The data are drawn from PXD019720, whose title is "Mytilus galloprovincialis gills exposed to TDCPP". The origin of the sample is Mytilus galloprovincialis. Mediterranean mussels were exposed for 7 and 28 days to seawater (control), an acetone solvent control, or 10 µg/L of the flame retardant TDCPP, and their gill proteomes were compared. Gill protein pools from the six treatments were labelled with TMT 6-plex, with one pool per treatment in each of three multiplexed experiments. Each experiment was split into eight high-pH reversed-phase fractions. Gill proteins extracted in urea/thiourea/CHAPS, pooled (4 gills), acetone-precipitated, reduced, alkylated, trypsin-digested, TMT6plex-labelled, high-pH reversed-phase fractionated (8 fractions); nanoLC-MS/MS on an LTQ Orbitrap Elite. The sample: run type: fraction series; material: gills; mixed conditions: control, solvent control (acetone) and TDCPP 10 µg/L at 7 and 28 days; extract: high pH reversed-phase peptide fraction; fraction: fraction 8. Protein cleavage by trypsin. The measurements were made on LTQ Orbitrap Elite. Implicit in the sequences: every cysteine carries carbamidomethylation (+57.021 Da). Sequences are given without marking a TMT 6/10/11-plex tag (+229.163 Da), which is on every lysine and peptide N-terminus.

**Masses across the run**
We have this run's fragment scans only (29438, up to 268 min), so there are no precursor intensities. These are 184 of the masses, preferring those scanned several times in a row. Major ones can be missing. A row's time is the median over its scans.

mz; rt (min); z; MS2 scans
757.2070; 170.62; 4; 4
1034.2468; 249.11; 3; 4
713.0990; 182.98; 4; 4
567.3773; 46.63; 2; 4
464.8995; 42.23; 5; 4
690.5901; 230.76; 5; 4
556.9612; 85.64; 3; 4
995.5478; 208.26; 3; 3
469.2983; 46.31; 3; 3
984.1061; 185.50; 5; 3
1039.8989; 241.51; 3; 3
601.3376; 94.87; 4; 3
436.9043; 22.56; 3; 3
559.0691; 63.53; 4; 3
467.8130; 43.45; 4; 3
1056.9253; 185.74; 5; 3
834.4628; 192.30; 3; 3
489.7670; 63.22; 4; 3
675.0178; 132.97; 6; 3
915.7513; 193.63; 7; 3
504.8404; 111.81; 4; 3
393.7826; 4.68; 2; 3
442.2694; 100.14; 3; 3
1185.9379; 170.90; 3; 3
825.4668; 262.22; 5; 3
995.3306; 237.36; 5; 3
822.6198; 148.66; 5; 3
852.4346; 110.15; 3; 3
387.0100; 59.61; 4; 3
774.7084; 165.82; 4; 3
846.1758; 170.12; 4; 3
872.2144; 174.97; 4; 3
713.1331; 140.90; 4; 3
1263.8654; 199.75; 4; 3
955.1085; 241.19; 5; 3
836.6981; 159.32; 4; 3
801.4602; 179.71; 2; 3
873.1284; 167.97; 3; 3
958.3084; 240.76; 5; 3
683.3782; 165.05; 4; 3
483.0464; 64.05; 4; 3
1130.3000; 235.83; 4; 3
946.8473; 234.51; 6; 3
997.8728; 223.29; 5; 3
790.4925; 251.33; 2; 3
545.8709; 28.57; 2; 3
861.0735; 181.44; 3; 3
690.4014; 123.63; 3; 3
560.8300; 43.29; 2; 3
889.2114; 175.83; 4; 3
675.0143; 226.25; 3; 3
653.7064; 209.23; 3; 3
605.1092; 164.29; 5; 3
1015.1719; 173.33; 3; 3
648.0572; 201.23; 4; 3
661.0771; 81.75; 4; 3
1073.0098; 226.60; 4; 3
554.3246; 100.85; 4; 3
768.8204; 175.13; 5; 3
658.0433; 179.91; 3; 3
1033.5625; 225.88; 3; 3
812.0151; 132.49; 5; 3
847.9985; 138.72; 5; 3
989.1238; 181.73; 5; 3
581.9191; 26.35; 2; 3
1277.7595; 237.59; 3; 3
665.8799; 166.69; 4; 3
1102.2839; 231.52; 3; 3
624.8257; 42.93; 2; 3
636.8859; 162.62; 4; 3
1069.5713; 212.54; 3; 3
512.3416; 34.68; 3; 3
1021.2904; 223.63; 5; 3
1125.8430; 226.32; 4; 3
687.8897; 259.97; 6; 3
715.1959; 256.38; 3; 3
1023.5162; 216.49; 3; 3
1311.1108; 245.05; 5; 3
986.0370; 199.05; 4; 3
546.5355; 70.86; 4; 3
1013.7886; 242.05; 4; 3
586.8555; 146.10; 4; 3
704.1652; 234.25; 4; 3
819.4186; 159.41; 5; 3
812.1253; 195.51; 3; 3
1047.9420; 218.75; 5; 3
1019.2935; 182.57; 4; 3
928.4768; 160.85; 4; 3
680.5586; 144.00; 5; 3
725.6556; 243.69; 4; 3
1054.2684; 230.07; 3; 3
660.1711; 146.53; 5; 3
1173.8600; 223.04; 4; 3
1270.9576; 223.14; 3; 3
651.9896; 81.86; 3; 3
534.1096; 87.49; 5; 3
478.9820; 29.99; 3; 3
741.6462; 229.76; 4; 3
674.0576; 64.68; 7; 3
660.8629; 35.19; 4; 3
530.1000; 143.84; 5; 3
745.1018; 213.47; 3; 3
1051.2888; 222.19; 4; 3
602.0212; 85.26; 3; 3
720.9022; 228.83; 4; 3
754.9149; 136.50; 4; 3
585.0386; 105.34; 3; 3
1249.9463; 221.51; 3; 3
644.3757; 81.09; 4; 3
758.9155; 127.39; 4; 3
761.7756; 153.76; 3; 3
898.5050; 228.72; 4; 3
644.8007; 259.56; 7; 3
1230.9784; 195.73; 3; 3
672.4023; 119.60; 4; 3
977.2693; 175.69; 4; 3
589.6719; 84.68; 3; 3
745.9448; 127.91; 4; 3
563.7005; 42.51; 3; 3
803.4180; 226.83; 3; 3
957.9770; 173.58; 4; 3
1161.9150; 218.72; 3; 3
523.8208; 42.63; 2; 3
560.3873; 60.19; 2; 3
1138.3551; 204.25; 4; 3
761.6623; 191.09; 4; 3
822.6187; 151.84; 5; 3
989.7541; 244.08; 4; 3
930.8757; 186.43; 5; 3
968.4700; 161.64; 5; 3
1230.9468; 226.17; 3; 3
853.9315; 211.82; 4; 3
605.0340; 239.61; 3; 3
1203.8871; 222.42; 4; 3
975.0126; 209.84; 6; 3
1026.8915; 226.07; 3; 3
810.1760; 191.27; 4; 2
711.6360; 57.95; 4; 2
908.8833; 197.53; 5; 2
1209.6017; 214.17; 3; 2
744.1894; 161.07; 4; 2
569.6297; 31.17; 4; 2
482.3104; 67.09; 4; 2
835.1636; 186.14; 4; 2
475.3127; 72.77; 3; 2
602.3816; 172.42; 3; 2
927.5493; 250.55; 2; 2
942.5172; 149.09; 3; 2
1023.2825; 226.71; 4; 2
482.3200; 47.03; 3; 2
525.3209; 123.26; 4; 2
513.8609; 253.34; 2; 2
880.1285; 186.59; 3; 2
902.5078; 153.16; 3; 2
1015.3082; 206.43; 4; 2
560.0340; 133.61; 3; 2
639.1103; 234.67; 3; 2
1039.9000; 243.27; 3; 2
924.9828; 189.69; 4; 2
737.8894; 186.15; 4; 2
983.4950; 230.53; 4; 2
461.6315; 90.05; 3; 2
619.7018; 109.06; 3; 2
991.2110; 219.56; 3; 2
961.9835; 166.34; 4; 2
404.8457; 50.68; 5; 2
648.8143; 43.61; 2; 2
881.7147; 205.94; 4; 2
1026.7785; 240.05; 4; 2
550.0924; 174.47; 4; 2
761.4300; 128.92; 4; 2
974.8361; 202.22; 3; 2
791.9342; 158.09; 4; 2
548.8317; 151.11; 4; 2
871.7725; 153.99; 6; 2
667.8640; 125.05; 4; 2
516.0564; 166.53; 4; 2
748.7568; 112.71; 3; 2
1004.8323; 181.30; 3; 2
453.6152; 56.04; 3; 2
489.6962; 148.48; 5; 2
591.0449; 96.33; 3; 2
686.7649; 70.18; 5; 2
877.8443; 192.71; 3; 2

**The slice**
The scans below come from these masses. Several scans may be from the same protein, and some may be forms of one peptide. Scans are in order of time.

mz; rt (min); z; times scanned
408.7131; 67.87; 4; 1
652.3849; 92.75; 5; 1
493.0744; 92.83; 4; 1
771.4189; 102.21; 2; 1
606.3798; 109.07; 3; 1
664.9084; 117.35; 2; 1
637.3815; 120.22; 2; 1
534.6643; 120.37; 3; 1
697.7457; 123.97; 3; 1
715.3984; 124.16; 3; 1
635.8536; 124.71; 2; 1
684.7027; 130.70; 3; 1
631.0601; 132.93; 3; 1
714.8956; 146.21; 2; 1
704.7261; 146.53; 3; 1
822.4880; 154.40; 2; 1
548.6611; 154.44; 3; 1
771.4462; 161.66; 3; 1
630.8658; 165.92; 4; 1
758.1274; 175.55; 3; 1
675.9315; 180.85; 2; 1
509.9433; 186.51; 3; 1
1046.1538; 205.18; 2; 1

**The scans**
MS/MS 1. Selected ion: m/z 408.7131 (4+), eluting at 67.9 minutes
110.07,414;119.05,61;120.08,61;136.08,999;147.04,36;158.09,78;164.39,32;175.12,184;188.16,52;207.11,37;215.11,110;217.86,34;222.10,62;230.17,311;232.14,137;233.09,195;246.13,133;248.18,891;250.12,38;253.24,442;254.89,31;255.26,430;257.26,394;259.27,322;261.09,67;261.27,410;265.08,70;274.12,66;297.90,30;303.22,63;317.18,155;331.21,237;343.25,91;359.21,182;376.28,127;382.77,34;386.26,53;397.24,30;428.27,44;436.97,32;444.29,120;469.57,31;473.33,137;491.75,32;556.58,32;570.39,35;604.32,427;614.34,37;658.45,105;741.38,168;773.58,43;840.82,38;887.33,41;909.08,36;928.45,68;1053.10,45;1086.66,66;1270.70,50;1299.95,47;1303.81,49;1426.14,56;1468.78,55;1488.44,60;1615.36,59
Fragment matches: 175.12 -> y1+, 232.14 -> y2+, 331.21 -> y3+, 444.29 -> y4+, 741.38 -> y6+, 604.32 -> b3+, 158.09 -> y1-NH3+, 215.11 -> y2-NH3+, 110.07 -> imm. H, 136.08 -> imm. Y, 230.17 -> cleaved tag
Leading candidate: YNPTWHCIVGR (prob. 0.99)
From: Dynein light chain (MGAL_10B051004, A0A8B6HJF0)

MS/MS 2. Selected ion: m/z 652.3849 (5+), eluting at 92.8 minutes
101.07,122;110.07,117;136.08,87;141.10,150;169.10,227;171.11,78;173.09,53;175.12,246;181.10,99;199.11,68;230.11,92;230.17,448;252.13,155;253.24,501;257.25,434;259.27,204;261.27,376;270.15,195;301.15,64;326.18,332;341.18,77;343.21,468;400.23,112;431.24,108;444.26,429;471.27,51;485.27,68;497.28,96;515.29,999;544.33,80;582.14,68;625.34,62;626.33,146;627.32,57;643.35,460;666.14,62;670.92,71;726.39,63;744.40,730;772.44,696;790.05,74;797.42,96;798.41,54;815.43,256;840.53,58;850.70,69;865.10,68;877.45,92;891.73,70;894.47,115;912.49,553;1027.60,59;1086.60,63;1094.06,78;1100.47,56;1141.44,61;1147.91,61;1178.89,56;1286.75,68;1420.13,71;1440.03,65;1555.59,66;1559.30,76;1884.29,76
Fragment matches: 175.12 -> y1+, 343.21 -> y3+, 444.26 -> y4+, 515.29 -> y5+, 643.35 -> y6+, 744.40 -> y7+, 815.43 -> y8+, 912.49 -> y9+, 431.24 -> b2+, 544.33 -> b3+, 772.44 -> b5+, 326.18 -> y3-NH3+, 497.28 -> y5-H2O+, 625.34 -> y6-H2O+, 626.33 -> y6-NH3+, 726.39 -> y7-H2O+, 797.42 -> y8-H2O+, 798.41 -> y8-NH3+, 894.47 -> y9-H2O+, 141.10 -> internal-PA-CO, 169.10 -> internal-PA, 171.11 -> internal-PT-CO, 173.09 -> internal-TA, 181.10 -> internal-PT-H2O, 199.11 -> internal-PT, 230.11 -> internal-TQ, 252.13 -> internal-PTA-H2O, 270.15 -> internal-PTA, 301.15 -> internal-ATQ, 341.18 -> internal-PTAA, 101.07 -> imm. Q, 110.07 -> imm. H, 230.17 -> cleaved tag
Leading candidate: SNILDKPIHKPTAAATPATQATPAR (prob. 0.90)
From: Coronin-1B/1C/6 (MGAL_10B050757, A0A8B6EMU2)

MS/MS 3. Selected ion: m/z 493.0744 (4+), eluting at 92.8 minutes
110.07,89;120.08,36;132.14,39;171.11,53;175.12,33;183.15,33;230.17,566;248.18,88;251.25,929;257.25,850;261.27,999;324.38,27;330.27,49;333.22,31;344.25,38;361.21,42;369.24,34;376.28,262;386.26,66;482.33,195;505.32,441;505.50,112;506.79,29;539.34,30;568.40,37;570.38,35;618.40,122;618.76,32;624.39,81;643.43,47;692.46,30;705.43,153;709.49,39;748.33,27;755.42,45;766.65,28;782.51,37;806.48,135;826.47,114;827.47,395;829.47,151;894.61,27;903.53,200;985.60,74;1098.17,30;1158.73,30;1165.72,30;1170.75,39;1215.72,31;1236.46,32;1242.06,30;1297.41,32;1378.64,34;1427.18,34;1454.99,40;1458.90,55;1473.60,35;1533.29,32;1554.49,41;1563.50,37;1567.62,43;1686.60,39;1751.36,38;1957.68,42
Fragment matches: 376.28 -> y1+, 505.32 -> y2+, 618.40 -> y3+, 705.43 -> y4+, 806.48 -> y5+, 903.53 -> y6+, 709.49 -> b4+, 482.33 -> b2-NH3+, 692.46 -> b4-NH3+, 230.17 -> cleaved tag
Leading candidate: RIPLKPTSIEK (prob. 0.99)
From: mannose-1-phosphate guanylyltransferase (MGAL_10B004499, A0A8B6H1F3)

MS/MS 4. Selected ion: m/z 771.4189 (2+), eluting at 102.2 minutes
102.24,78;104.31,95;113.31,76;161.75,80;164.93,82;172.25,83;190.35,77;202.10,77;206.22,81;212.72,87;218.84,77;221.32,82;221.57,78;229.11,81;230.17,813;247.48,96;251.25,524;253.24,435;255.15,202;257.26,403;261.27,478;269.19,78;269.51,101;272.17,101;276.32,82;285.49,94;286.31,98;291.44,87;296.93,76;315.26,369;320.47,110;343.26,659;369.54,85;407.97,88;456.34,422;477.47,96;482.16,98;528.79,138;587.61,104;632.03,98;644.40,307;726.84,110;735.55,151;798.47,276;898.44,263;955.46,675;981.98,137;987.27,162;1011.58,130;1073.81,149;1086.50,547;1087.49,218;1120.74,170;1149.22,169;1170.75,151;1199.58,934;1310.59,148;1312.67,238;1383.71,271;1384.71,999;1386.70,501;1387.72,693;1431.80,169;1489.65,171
Fragment matches: 272.17 -> y2+, 898.44 -> y9+, 955.46 -> y10+, 1086.50 -> y11+, 1199.58 -> y12+, 343.26 -> b1+, 456.34 -> b2+, 644.40 -> b4+, 798.47 -> b6+, 255.15 -> y2-NH3+, 315.26 -> a1+, 230.17 -> cleaved tag
Leading candidate: LLMGPGPSNSSPR (prob. 0.99)
From: Alanine--glyoxylate aminotransferase (MGAL_10B003158, A0A8B6DK82)

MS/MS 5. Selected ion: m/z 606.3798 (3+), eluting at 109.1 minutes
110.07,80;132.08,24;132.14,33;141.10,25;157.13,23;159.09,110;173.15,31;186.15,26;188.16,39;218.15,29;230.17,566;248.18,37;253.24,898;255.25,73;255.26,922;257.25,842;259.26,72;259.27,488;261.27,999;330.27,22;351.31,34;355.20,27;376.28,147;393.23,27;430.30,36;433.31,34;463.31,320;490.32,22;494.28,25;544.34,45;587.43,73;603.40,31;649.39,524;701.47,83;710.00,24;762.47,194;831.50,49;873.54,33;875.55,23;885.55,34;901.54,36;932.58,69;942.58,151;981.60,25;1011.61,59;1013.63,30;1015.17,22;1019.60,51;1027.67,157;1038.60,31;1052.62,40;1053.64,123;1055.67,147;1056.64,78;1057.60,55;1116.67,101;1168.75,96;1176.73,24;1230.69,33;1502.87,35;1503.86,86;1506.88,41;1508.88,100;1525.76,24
Fragment matches: 376.28 -> y1+, 463.31 -> y2+, 649.39 -> y3+, 762.47 -> y4+, 875.55 -> y5+, 932.58 -> y6+, 1019.60 -> y7+, 1116.67 -> y8+, 1230.69 -> y9+, 587.43 -> b1+, 701.47 -> b2+, 885.55 -> b4+, 942.58 -> b5+, 1055.67 -> b6+, 1168.75 -> b7+, 1027.67 -> a6+, 355.20 -> internal-PSGI, 159.09 -> imm. W, 230.17 -> cleaved tag
Leading candidate: KNPSGIIWSK (prob. 0.99)
From: Methenyltetrahydrofolate synthase domain-containing protein (MGAL_10B085656, A0A8B6HRA5)

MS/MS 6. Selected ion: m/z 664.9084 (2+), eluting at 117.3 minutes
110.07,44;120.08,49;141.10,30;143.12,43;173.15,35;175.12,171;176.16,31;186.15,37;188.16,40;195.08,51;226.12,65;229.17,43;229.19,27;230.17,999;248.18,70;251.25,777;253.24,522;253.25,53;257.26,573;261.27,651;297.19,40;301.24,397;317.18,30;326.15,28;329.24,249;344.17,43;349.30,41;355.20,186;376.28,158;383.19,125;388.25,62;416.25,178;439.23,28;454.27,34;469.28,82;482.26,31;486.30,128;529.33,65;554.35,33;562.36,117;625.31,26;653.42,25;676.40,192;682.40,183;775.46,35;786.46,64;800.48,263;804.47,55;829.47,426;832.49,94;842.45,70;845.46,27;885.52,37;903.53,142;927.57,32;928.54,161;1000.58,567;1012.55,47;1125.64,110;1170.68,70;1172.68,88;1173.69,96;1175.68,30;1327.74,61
Fragment matches: 376.28 -> y1+, 562.36 -> y2+, 676.40 -> y3+, 775.46 -> y4+, 832.49 -> y5+, 903.53 -> y6+, 1000.58 -> y7+, 329.24 -> b1+, 554.35 -> b4+, 653.42 -> b5+, 301.24 -> a1+, 226.12 -> internal-PAG, 439.23 -> internal-PAGVN, 625.31 -> internal-PAGVNW, 230.17 -> cleaved tag
Leading candidate: VPAGVNWK (prob. 0.99)
From: Alanine--glyoxylate aminotransferase (MGAL_10B003158, A0A8B6DK82)

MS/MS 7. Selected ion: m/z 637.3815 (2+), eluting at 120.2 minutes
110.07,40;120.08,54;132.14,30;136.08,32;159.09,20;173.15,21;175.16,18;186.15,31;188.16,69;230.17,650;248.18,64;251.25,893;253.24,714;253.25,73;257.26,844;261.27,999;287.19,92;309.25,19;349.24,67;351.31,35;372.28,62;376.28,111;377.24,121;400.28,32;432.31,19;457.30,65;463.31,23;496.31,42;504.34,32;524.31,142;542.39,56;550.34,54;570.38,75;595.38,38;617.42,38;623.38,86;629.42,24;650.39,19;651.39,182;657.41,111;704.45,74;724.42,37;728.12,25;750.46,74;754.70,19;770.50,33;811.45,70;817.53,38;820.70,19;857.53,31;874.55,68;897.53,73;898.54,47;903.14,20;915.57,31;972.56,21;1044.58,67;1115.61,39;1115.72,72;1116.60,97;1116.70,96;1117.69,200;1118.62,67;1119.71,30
Fragment matches: 376.28 -> y1+, 463.31 -> y2+, 550.34 -> y3+, 750.46 -> y5+, 897.53 -> y6+, 377.24 -> b1+, 524.31 -> b2+, 724.42 -> b4+, 811.45 -> b5+, 349.24 -> a1+, 496.31 -> a2+, 120.08 -> imm. F, 230.17 -> cleaved tag
Leading candidate: FFLSSSK (prob. 0.90)
From: Mab-21-like HhH/H2TH-like domain-containing protein (MGAL_10B012059, A0A8B6HLH3)

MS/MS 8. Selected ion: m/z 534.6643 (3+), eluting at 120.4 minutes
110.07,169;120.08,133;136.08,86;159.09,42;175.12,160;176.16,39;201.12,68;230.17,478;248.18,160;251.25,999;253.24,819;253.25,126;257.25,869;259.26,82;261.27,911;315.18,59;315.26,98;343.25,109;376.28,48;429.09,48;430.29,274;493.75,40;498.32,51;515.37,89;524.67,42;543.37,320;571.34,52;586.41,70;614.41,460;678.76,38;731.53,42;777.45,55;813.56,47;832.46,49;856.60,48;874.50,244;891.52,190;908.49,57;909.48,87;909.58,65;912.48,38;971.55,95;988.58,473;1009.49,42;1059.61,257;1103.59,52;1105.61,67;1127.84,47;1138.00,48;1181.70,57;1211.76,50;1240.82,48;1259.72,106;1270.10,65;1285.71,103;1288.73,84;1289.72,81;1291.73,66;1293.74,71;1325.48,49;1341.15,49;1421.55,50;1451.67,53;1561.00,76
Fragment matches: 175.12 -> y1+, 891.52 -> y5+, 988.58 -> y6+, 1059.61 -> y7+, 1259.72 -> y9+, 343.25 -> b1+, 430.29 -> b2+, 543.37 -> b3+, 614.41 -> b4+, 777.45 -> y4-NH3+, 874.50 -> y5-NH3+, 971.55 -> y6-NH3+, 315.26 -> a1+, 515.37 -> a3+, 586.41 -> a4+, 120.08 -> imm. F, 230.17 -> cleaved tag
Leading candidate: LSLAPPDKFR (prob. 0.99)
From: Myosin VI (MGAL_10B023042, A0A8B6H0Z6)

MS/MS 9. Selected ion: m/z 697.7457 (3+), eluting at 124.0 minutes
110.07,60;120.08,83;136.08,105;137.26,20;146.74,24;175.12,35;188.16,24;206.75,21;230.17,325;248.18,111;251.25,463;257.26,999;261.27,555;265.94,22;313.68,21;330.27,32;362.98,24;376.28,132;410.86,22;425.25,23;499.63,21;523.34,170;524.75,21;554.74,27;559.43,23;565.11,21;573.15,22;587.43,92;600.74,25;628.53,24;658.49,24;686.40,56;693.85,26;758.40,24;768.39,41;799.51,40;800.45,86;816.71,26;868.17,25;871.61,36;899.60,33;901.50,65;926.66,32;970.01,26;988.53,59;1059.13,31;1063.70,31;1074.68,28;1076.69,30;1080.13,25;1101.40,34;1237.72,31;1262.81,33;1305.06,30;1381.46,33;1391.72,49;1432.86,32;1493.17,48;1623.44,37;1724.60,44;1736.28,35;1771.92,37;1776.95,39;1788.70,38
Fragment matches: 376.28 -> y1+, 523.34 -> y2+, 686.40 -> y3+, 800.45 -> y4+, 901.50 -> y5+, 988.53 -> y6+, 1391.72 -> y10+, 587.43 -> b1+, 899.60 -> b4+, 559.43 -> a1+, 871.61 -> a4+, 120.08 -> imm. F, 136.08 -> imm. Y, 230.17 -> cleaved tag
Leading candidate: KIAQGFSTNYFK (prob. 0.99)
From: Glycoside hydrolase family 5 domain-containing protein (MGAL_10B049370, A0A8B6EGW6)

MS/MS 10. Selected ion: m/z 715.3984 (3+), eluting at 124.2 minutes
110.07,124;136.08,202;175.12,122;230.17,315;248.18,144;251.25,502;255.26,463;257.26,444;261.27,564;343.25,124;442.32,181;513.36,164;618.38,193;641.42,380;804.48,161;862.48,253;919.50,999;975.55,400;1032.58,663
Fragment matches: 175.12 -> y1+, 862.48 -> y7+, 919.50 -> y8+, 1032.58 -> y9+, 343.25 -> b1+, 442.32 -> b2+, 513.36 -> b3+, 641.42 -> b4+, 804.48 -> b5+, 975.55 -> b7+, 110.07 -> imm. H, 136.08 -> imm. Y, 230.17 -> cleaved tag
Leading candidate: IVAQYNGHLGPVYSLQR (prob. 0.99)
From: Dynein intermediate chain 2, axonemal (MGAL_10B003073, A0A8B6HJV7)

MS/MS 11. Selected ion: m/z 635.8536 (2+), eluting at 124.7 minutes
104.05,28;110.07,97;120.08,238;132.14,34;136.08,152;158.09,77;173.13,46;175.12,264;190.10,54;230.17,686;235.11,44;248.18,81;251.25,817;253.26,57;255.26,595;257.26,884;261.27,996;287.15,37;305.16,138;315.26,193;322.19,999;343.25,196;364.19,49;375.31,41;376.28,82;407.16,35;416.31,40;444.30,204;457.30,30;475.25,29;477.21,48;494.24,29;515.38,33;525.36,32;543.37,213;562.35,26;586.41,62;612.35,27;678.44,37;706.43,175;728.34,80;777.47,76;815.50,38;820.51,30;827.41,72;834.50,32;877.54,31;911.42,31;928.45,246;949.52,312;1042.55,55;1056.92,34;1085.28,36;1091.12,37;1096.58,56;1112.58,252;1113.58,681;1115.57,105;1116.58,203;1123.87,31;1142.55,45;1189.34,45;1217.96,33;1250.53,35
Fragment matches: 175.12 -> y1+, 322.19 -> y2+, 494.24 -> y4+, 728.34 -> y6+, 827.41 -> y7+, 928.45 -> y8+, 343.25 -> b1+, 444.30 -> b2+, 543.37 -> b3+, 706.43 -> b4+, 777.47 -> b5+, 834.50 -> b6+, 949.52 -> b7+, 158.09 -> y1-NH3+, 305.16 -> y2-NH3+, 477.21 -> y4-NH3+, 911.42 -> y8-NH3+, 525.36 -> b3-H2O+, 315.26 -> a1+, 416.31 -> a2+, 515.38 -> a3+, 678.44 -> a4+, 364.19 -> internal-TVY, 407.16 -> internal-YAGD, 120.08 -> imm. F, 136.08 -> imm. Y, 230.17 -> cleaved tag
Leading candidate: ITVYAGDFR (prob. 0.99)
From: Beta/gamma crystallin 'Greek key' domain-containing protein (MGAL_10B016810, A0A8B6BM26)

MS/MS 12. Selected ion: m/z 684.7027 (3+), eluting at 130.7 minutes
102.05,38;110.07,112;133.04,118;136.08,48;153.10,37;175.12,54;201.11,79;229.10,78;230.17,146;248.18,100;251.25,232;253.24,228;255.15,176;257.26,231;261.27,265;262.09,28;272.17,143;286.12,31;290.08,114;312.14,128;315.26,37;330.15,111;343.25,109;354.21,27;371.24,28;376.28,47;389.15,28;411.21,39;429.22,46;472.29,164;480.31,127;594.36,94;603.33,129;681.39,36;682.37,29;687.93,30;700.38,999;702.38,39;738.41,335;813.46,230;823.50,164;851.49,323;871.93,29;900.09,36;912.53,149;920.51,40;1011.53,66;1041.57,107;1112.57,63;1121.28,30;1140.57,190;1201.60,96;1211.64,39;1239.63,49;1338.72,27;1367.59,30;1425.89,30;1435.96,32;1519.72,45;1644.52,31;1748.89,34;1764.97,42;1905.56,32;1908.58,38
Fragment matches: 175.12 -> y1+, 272.17 -> y2+, 371.24 -> y3+, 472.29 -> y4+, 603.33 -> y5+, 700.38 -> y6+, 813.46 -> y7+, 912.53 -> y8+, 1041.57 -> y9+, 1201.60 -> y10+, 343.25 -> b1+, 480.31 -> b2+, 594.36 -> b3+, 681.39 -> b4+, 738.41 -> b5+, 851.49 -> b6+, 1011.53 -> b7+, 1140.57 -> b8+, 1239.63 -> b9+, 255.15 -> y2-NH3+, 354.21 -> y3-NH3+, 682.37 -> y6-H2O+, 315.26 -> a1+, 823.50 -> a6+, 1112.57 -> a8+, 1211.64 -> a9+, 201.11 -> internal-PM-CO, 229.10 -> internal-PM, 262.09 -> internal-CE-CO, 290.08 -> internal-CE, 312.14 -> internal-PMT-H2O, 330.15 -> internal-PMT, 389.15 -> internal-CEV, 429.22 -> internal-PMTV, 102.05 -> imm. E, 110.07 -> imm. H, 133.04 -> imm. C(cam), 230.17 -> cleaved tag
Leading candidate: LHNSGLCEVIPMTVPR (prob. 0.99)
From: Coronin-1B/1C/6 (MGAL_10B050757, A0A8B6EMU2)

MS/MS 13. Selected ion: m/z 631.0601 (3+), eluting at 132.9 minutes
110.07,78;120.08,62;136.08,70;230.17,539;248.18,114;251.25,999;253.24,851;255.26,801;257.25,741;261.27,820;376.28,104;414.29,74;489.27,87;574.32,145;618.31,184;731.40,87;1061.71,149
Fragment matches: 376.28 -> y1+, 1061.71 -> y5+, 489.27 -> b2+, 618.31 -> b3+, 731.40 -> b4+, 230.17 -> cleaved tag
Leading candidate: MQEIVSQLKK (prob. 0.90)
From: Myosin VI (MGAL_10B023042, A0A8B6H0Z6)

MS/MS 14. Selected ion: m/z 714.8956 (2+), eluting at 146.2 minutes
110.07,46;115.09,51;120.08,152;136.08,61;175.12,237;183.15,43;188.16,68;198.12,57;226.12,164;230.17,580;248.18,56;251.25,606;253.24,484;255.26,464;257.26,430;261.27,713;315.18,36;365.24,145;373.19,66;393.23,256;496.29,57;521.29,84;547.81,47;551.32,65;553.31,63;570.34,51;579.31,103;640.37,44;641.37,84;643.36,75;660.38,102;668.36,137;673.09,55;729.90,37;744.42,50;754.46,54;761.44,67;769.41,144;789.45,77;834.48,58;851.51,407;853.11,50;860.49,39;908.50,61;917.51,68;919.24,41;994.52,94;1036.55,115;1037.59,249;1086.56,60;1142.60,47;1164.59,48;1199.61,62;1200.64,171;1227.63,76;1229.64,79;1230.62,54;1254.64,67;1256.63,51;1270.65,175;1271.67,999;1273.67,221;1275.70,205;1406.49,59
Fragment matches: 175.12 -> y1+, 660.38 -> y5+, 761.44 -> y6+, 908.50 -> y7+, 1036.55 -> y8+, 393.23 -> b1+, 521.29 -> b2+, 668.36 -> b3+, 769.41 -> b4+, 994.52 -> b6+, 643.36 -> y5-NH3+, 365.24 -> a1+, 640.37 -> a3+, 120.08 -> imm. F, 136.08 -> imm. Y, 230.17 -> cleaved tag
Leading candidate: YQFTPQFLR (prob. 0.99)
From: GMP phosphodiesterase delta subunit domain-containing protein (MGAL_10B008839, A0A8B6DU03)
Likely co-fragmented peptide: YWPIAGPQIR [z=2] - 570.34 -> y5+, 579.31 -> b2+, 641.37 -> y6+, 754.46 -> y7+, 789.45 -> b4+, 851.51 -> y8+, 860.49 -> b5+, 917.51 -> b6+, 1037.59 -> y9+

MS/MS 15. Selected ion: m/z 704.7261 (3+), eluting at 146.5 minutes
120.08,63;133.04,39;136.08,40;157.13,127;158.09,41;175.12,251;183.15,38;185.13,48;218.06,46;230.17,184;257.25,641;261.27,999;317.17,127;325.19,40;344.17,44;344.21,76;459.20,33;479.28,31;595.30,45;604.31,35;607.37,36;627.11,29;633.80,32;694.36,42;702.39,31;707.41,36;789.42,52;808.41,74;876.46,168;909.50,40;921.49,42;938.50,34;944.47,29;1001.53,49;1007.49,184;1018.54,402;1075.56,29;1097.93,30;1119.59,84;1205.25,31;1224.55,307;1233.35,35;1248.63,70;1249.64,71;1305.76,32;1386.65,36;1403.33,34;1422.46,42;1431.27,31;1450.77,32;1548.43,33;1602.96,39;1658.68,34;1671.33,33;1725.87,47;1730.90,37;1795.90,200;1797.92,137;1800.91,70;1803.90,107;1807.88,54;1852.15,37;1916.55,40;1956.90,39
Fragment matches: 175.12 -> y1+, 595.30 -> y4+, 694.36 -> y5+, 808.41 -> y6+, 921.49 -> y7+, 1018.54 -> y8+, 1119.59 -> y9+, 1248.63 -> y10+, 344.21 -> b1+, 158.09 -> y1-NH3+, 344.17 -> y2-NH3+, 1001.53 -> y8-NH3+, 876.46 -> y12-NH3++, 479.28 -> a2+, 325.19 -> internal-PIN, 120.08 -> imm. F, 136.08 -> imm. Y, 230.17 -> cleaved tag, 1249.64 -> y10+ isotope
Leading candidate: NYKETPINVFSWR (prob. 0.99)
From: Beta/gamma crystallin 'Greek key' domain-containing protein (MGAL_10B016810, A0A8B6BM26)

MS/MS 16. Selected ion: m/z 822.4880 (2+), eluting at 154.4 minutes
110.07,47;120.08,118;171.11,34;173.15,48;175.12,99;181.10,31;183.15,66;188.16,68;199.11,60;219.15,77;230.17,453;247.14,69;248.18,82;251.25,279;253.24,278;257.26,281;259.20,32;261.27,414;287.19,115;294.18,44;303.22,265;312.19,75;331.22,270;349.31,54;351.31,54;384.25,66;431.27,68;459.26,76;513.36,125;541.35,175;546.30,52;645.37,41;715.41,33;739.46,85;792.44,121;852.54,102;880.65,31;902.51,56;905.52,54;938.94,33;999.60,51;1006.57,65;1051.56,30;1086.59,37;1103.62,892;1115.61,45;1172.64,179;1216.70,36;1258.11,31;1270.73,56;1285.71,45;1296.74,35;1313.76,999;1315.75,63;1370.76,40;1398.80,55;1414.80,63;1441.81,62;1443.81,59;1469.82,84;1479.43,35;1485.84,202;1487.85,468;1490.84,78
Fragment matches: 175.12 -> y1+, 546.30 -> y5+, 645.37 -> y6+, 792.44 -> y7+, 905.52 -> y8+, 1006.57 -> y9+, 1103.62 -> y10+, 1216.70 -> y11+, 1313.76 -> y12+, 331.22 -> b1+, 541.35 -> b3+, 739.46 -> b5+, 852.54 -> b6+, 999.60 -> b7+, 1086.59 -> y10-NH3+, 1296.74 -> y12-NH3+, 303.22 -> a1+, 513.36 -> a3+, 171.11 -> internal-PT-CO, 181.10 -> internal-PT-H2O, 199.11 -> internal-PT, 219.15 -> internal-FV-CO, 247.14 -> internal-FV, 294.18 -> internal-IPT-H2O, 312.19 -> internal-IPT, 459.26 -> internal-PTIF, 120.08 -> imm. F, 230.17 -> cleaved tag
Leading candidate: TPIPTIFVGSVQR (prob. 0.99)
From: Methenyltetrahydrofolate synthase domain-containing protein (MGAL_10B085656, A0A8B6HRA5)

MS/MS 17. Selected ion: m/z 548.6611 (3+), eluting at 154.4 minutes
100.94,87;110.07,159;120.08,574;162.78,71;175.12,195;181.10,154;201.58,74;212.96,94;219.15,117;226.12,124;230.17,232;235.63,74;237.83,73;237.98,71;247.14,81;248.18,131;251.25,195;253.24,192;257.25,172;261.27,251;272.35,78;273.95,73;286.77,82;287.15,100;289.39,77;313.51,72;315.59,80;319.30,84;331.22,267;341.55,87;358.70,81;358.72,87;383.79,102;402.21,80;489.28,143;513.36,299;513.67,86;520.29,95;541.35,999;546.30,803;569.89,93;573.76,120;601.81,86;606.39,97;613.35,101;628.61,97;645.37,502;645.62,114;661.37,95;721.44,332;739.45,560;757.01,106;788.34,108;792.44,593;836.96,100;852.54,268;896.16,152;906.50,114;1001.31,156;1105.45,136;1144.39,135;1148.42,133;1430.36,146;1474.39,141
The same neutral mass as scan 16, in a different charge state and at about the same time. The peaks in common include scan 16's b1+, b3+, b5+, b6+, y1+, y5+, y6+ and y7+.
Fragment matches: 175.12 -> y1+, 489.28 -> y4+, 546.30 -> y5+, 645.37 -> y6+, 792.44 -> y7+, 331.22 -> b1+, 541.35 -> b3+, 739.45 -> b5+, 852.54 -> b6+, 721.44 -> b5-H2O+, 513.36 -> a3+, 219.15 -> internal-FV-CO, 247.14 -> internal-FV, 120.08 -> imm. F, 230.17 -> cleaved tag
Leading candidate: TPIPTIFVGSVQR (prob. 0.99)
From: Methenyltetrahydrofolate synthase domain-containing protein (MGAL_10B085656, A0A8B6HRA5)

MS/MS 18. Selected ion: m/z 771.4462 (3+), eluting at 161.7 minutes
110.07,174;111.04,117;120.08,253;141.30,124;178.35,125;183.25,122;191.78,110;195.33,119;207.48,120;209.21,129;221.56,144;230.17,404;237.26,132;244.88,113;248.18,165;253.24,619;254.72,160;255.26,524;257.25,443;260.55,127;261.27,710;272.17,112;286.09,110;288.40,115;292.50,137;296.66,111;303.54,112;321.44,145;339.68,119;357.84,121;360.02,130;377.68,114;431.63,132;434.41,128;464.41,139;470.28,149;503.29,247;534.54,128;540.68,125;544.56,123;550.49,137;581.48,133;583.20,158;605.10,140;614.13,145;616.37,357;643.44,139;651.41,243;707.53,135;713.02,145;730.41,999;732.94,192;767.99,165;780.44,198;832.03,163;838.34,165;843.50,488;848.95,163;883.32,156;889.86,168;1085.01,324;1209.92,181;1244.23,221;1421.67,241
Fragment matches: 651.41 -> y3+, 780.44 -> y4+, 503.29 -> b3+, 616.37 -> b4+, 730.41 -> b5+, 843.50 -> b6+, 110.07 -> imm. H, 120.08 -> imm. F, 230.17 -> cleaved tag
Leading candidate: AAMLNLPHTAGLIEFQK (prob. 0.90)
From: Sulfhydryl light chain (MGAL_10B017221, A0A8B6HH01)

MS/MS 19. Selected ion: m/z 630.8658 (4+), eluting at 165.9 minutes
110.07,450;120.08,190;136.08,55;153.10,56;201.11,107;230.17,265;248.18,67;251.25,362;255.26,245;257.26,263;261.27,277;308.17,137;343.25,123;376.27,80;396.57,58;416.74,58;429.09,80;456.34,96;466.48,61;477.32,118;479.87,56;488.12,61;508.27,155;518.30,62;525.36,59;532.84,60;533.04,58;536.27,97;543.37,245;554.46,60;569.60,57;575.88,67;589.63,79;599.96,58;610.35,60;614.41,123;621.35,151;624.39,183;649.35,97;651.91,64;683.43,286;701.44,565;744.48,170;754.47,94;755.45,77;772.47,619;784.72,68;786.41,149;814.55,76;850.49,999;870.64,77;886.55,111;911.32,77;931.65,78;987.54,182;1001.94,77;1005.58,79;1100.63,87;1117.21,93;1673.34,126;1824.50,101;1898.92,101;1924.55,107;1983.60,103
Fragment matches: 376.27 -> y1+, 477.32 -> y2+, 624.39 -> y3+, 850.49 -> y5+, 987.54 -> y6+, 1100.63 -> y7+, 343.25 -> b1+, 456.34 -> b2+, 543.37 -> b3+, 614.41 -> b4+, 701.44 -> b5+, 772.47 -> b6+, 525.36 -> b3-H2O+, 683.43 -> b5-H2O+, 754.47 -> b6-H2O+, 744.48 -> a6+, 308.17 -> internal-LGH, 536.27 -> internal-PMLGH, 649.35 -> internal-PMLGHL, 110.07 -> imm. H, 120.08 -> imm. F, 230.17 -> cleaved tag
Leading candidate: ILSASALPMLGHLHPEFTK (prob. 0.99)
From: Alanine--glyoxylate aminotransferase (MGAL_10B003158, A0A8B6DK82)

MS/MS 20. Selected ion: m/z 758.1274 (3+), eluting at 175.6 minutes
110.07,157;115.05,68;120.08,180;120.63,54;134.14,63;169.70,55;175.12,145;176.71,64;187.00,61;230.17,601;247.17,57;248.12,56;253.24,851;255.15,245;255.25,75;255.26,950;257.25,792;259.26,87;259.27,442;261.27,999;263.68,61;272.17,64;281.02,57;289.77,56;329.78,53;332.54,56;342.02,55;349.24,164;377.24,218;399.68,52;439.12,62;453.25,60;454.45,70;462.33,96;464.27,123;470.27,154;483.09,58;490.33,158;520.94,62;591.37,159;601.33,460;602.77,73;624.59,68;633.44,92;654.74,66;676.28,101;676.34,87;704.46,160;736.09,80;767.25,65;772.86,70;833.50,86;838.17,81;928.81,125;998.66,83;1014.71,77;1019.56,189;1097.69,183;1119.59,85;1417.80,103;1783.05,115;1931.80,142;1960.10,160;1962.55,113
Fragment matches: 175.12 -> y1+, 272.17 -> y2+, 470.27 -> y4+, 1783.05 -> y14+, 377.24 -> b1+, 490.33 -> b2+, 591.37 -> b3+, 704.46 -> b4+, 833.50 -> b5+, 1019.56 -> b7+, 255.15 -> y2-NH3+, 453.25 -> y4-NH3+, 349.24 -> a1+, 462.33 -> a2+, 120.08 -> imm. F, 230.17 -> cleaved tag
Leading candidate: FLTLEADKTLLVPTPR (prob. 0.99)
From: Methenyltetrahydrofolate synthase domain-containing protein (MGAL_10B085656, A0A8B6HRA5)

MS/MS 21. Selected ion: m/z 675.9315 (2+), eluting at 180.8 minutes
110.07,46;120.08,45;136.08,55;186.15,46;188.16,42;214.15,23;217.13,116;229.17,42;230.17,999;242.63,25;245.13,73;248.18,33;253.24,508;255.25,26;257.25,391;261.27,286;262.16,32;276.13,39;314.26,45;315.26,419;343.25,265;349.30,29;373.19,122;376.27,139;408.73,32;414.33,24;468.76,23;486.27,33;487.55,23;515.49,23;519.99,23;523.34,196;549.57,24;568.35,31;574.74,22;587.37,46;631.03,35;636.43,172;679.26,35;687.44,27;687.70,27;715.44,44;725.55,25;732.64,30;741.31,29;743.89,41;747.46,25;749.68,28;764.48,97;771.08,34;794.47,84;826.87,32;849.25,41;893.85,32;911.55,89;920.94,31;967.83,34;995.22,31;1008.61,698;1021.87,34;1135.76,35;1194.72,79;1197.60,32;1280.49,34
Fragment matches: 376.27 -> y1+, 523.34 -> y2+, 636.43 -> y3+, 764.48 -> y4+, 911.55 -> y5+, 1008.61 -> y6+, 343.25 -> b1+, 587.37 -> b3+, 715.44 -> b4+, 747.46 -> y4-NH3+, 315.26 -> a1+, 687.44 -> a4+, 373.19 -> internal-PFQ, 486.27 -> internal-PFQL, 120.08 -> imm. F, 230.17 -> cleaved tag
Leading candidate: IPFQLFK (prob. 0.99)
From: Ropporin-1-like protein (MGAL_10B036629, A0A8B6FG53)

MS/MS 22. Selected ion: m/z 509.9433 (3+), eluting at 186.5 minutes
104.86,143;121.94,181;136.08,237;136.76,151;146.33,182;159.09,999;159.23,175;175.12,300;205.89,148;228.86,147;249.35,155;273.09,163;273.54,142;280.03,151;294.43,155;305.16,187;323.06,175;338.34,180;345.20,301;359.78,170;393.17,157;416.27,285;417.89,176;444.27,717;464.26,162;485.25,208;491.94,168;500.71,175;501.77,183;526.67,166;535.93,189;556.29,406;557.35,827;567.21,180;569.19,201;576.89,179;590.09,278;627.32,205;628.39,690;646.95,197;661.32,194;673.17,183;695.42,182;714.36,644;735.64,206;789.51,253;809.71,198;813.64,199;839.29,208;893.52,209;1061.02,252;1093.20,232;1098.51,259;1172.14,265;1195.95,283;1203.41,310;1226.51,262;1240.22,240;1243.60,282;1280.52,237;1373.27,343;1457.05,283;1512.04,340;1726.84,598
Fragment matches: 175.12 -> y1+, 485.25 -> y3+, 556.29 -> y4+, 627.32 -> y5+, 714.36 -> y6+, 345.20 -> b1+, 444.27 -> b2+, 557.35 -> b3+, 628.39 -> b4+, 305.16 -> y2-NH3+, 416.27 -> a2+, 136.08 -> imm. Y, 159.09 -> imm. W
Leading candidate: DVLAWSAAYFR (prob. 0.99)
From: Ropporin-1-like protein (MGAL_10B036629, A0A8B6FG53)

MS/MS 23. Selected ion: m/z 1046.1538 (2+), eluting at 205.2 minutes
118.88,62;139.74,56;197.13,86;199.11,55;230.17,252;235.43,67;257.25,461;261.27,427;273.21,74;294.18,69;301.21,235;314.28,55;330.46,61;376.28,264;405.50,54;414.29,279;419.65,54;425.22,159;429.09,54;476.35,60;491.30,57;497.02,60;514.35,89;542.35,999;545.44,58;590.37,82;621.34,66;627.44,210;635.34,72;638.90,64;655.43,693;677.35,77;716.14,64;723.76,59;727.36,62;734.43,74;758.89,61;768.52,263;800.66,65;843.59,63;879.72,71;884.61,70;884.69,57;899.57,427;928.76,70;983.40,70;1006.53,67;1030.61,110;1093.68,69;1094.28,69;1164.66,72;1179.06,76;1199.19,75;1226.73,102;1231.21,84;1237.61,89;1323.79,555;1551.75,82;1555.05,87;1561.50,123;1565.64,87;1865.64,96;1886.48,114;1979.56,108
Fragment matches: 376.28 -> y1+, 491.30 -> y2+, 590.37 -> y3+, 899.57 -> y6+, 1030.61 -> y7+, 1226.73 -> y9+, 1323.79 -> y10+, 301.21 -> b1+, 414.29 -> b2+, 542.35 -> b3+, 655.43 -> b4+, 768.52 -> b5+, 273.21 -> a1+, 514.35 -> a3+, 627.44 -> a4+, 197.13 -> internal-PV, 294.18 -> internal-PPV, 425.22 -> internal-PPVM, 621.34 -> internal-PPVMPV, 230.17 -> cleaved tag
Leading candidate: AIQIIPPVMPVIVDK (prob. 0.99)
From: Beta/gamma crystallin 'Greek key' domain-containing protein (MGAL_10B016810, A0A8B6BM26)

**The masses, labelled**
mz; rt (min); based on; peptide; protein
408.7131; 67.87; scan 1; YNPTWHCIVGR; Dynein light chain (A0A8B6HJF0)
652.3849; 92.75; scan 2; SNILDKPIHKPTAAATPATQATPAR; Coronin-1B/1C/6 (A0A8B6EMU2)
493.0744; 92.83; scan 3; RIPLKPTSIEK; mannose-1-phosphate guanylyltransferase (A0A8B6H1F3)
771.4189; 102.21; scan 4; LLMGPGPSNSSPR; Alanine--glyoxylate aminotransferase (A0A8B6DK82)
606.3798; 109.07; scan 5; KNPSGIIWSK; Methenyltetrahydrofolate synthase domain-containing protein (A0A8B6HRA5)
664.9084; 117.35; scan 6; VPAGVNWK; Alanine--glyoxylate aminotransferase (A0A8B6DK82)
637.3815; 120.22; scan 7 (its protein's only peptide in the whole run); FFLSSSK; Mab-21-like HhH/H2TH-like domain-containing protein (A0A8B6HLH3) (rests on one peptide)
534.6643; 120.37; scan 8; LSLAPPDKFR; Myosin VI (A0A8B6H0Z6)
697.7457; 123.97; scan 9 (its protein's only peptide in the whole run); KIAQGFSTNYFK; Glycoside hydrolase family 5 domain-containing protein (A0A8B6EGW6) (rests on one peptide)
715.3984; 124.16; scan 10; IVAQYNGHLGPVYSLQR; Dynein intermediate chain 2, axonemal (A0A8B6HJV7)
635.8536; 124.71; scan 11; ITVYAGDFR; Beta/gamma crystallin 'Greek key' domain-containing protein (A0A8B6BM26)
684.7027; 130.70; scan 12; LHNSGLCEVIPMTVPR; Coronin-1B/1C/6 (A0A8B6EMU2)
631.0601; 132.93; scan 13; MQEIVSQLKK; Myosin VI (A0A8B6H0Z6)
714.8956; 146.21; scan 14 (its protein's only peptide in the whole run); YQFTPQFLR; GMP phosphodiesterase delta subunit domain-containing protein (A0A8B6DU03) (rests on one peptide)
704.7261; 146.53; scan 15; NYKETPINVFSWR; Beta/gamma crystallin 'Greek key' domain-containing protein (A0A8B6BM26)
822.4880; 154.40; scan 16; TPIPTIFVGSVQR; Methenyltetrahydrofolate synthase domain-containing protein (A0A8B6HRA5)
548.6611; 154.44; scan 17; TPIPTIFVGSVQR; Methenyltetrahydrofolate synthase domain-containing protein (A0A8B6HRA5)
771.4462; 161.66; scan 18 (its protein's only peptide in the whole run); AAMLNLPHTAGLIEFQK; Sulfhydryl light chain (A0A8B6HH01) (rests on one peptide)
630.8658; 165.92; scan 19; ILSASALPMLGHLHPEFTK; Alanine--glyoxylate aminotransferase (A0A8B6DK82)
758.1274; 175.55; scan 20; FLTLEADKTLLVPTPR; Methenyltetrahydrofolate synthase domain-containing protein (A0A8B6HRA5)
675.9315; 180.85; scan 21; IPFQLFK; Ropporin-1-like protein (A0A8B6FG53)
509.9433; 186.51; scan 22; DVLAWSAAYFR; Ropporin-1-like protein (A0A8B6FG53)
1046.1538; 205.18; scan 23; AIQIIPPVMPVIVDK; Beta/gamma crystallin 'Greek key' domain-containing protein (A0A8B6BM26)

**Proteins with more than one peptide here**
- Scans 2 and 12: 2 peptides of Coronin-1B/1C/6 (MGAL_10B050757, A0A8B6EMU2). These scans cover residues 127-142 and 198-222 of its 303 residues.
- Scans 4, 6 and 19: 3 peptides of Alanine--glyoxylate aminotransferase (MGAL_10B003158, A0A8B6DK82). These scans cover residues 54-85 and 356-363 of its 423 residues.
- Scans 5, 16, 17 and 20: 3 peptides of Methenyltetrahydrofolate synthase domain-containing protein (MGAL_10B085656, A0A8B6HRA5). These scans cover residues 84-99, 227-236 and 440-452 of its 542 residues.
- Scans 8 and 13: 2 peptides of Myosin VI (MGAL_10B023042, A0A8B6H0Z6). These scans cover residues 264-273 and 862-871 of its 1258 residues.
- Scans 11, 15 and 23: 3 peptides of Beta/gamma crystallin 'Greek key' domain-containing protein (MGAL_10B016810, A0A8B6BM26). These scans cover residues 111-119, 190-204 and 213-225 of its 372 residues.
- Scans 21 and 22: 2 peptides of Ropporin-1-like protein (MGAL_10B036629, A0A8B6FG53). These scans cover residues 39-49 and 165-171 of its 223 residues.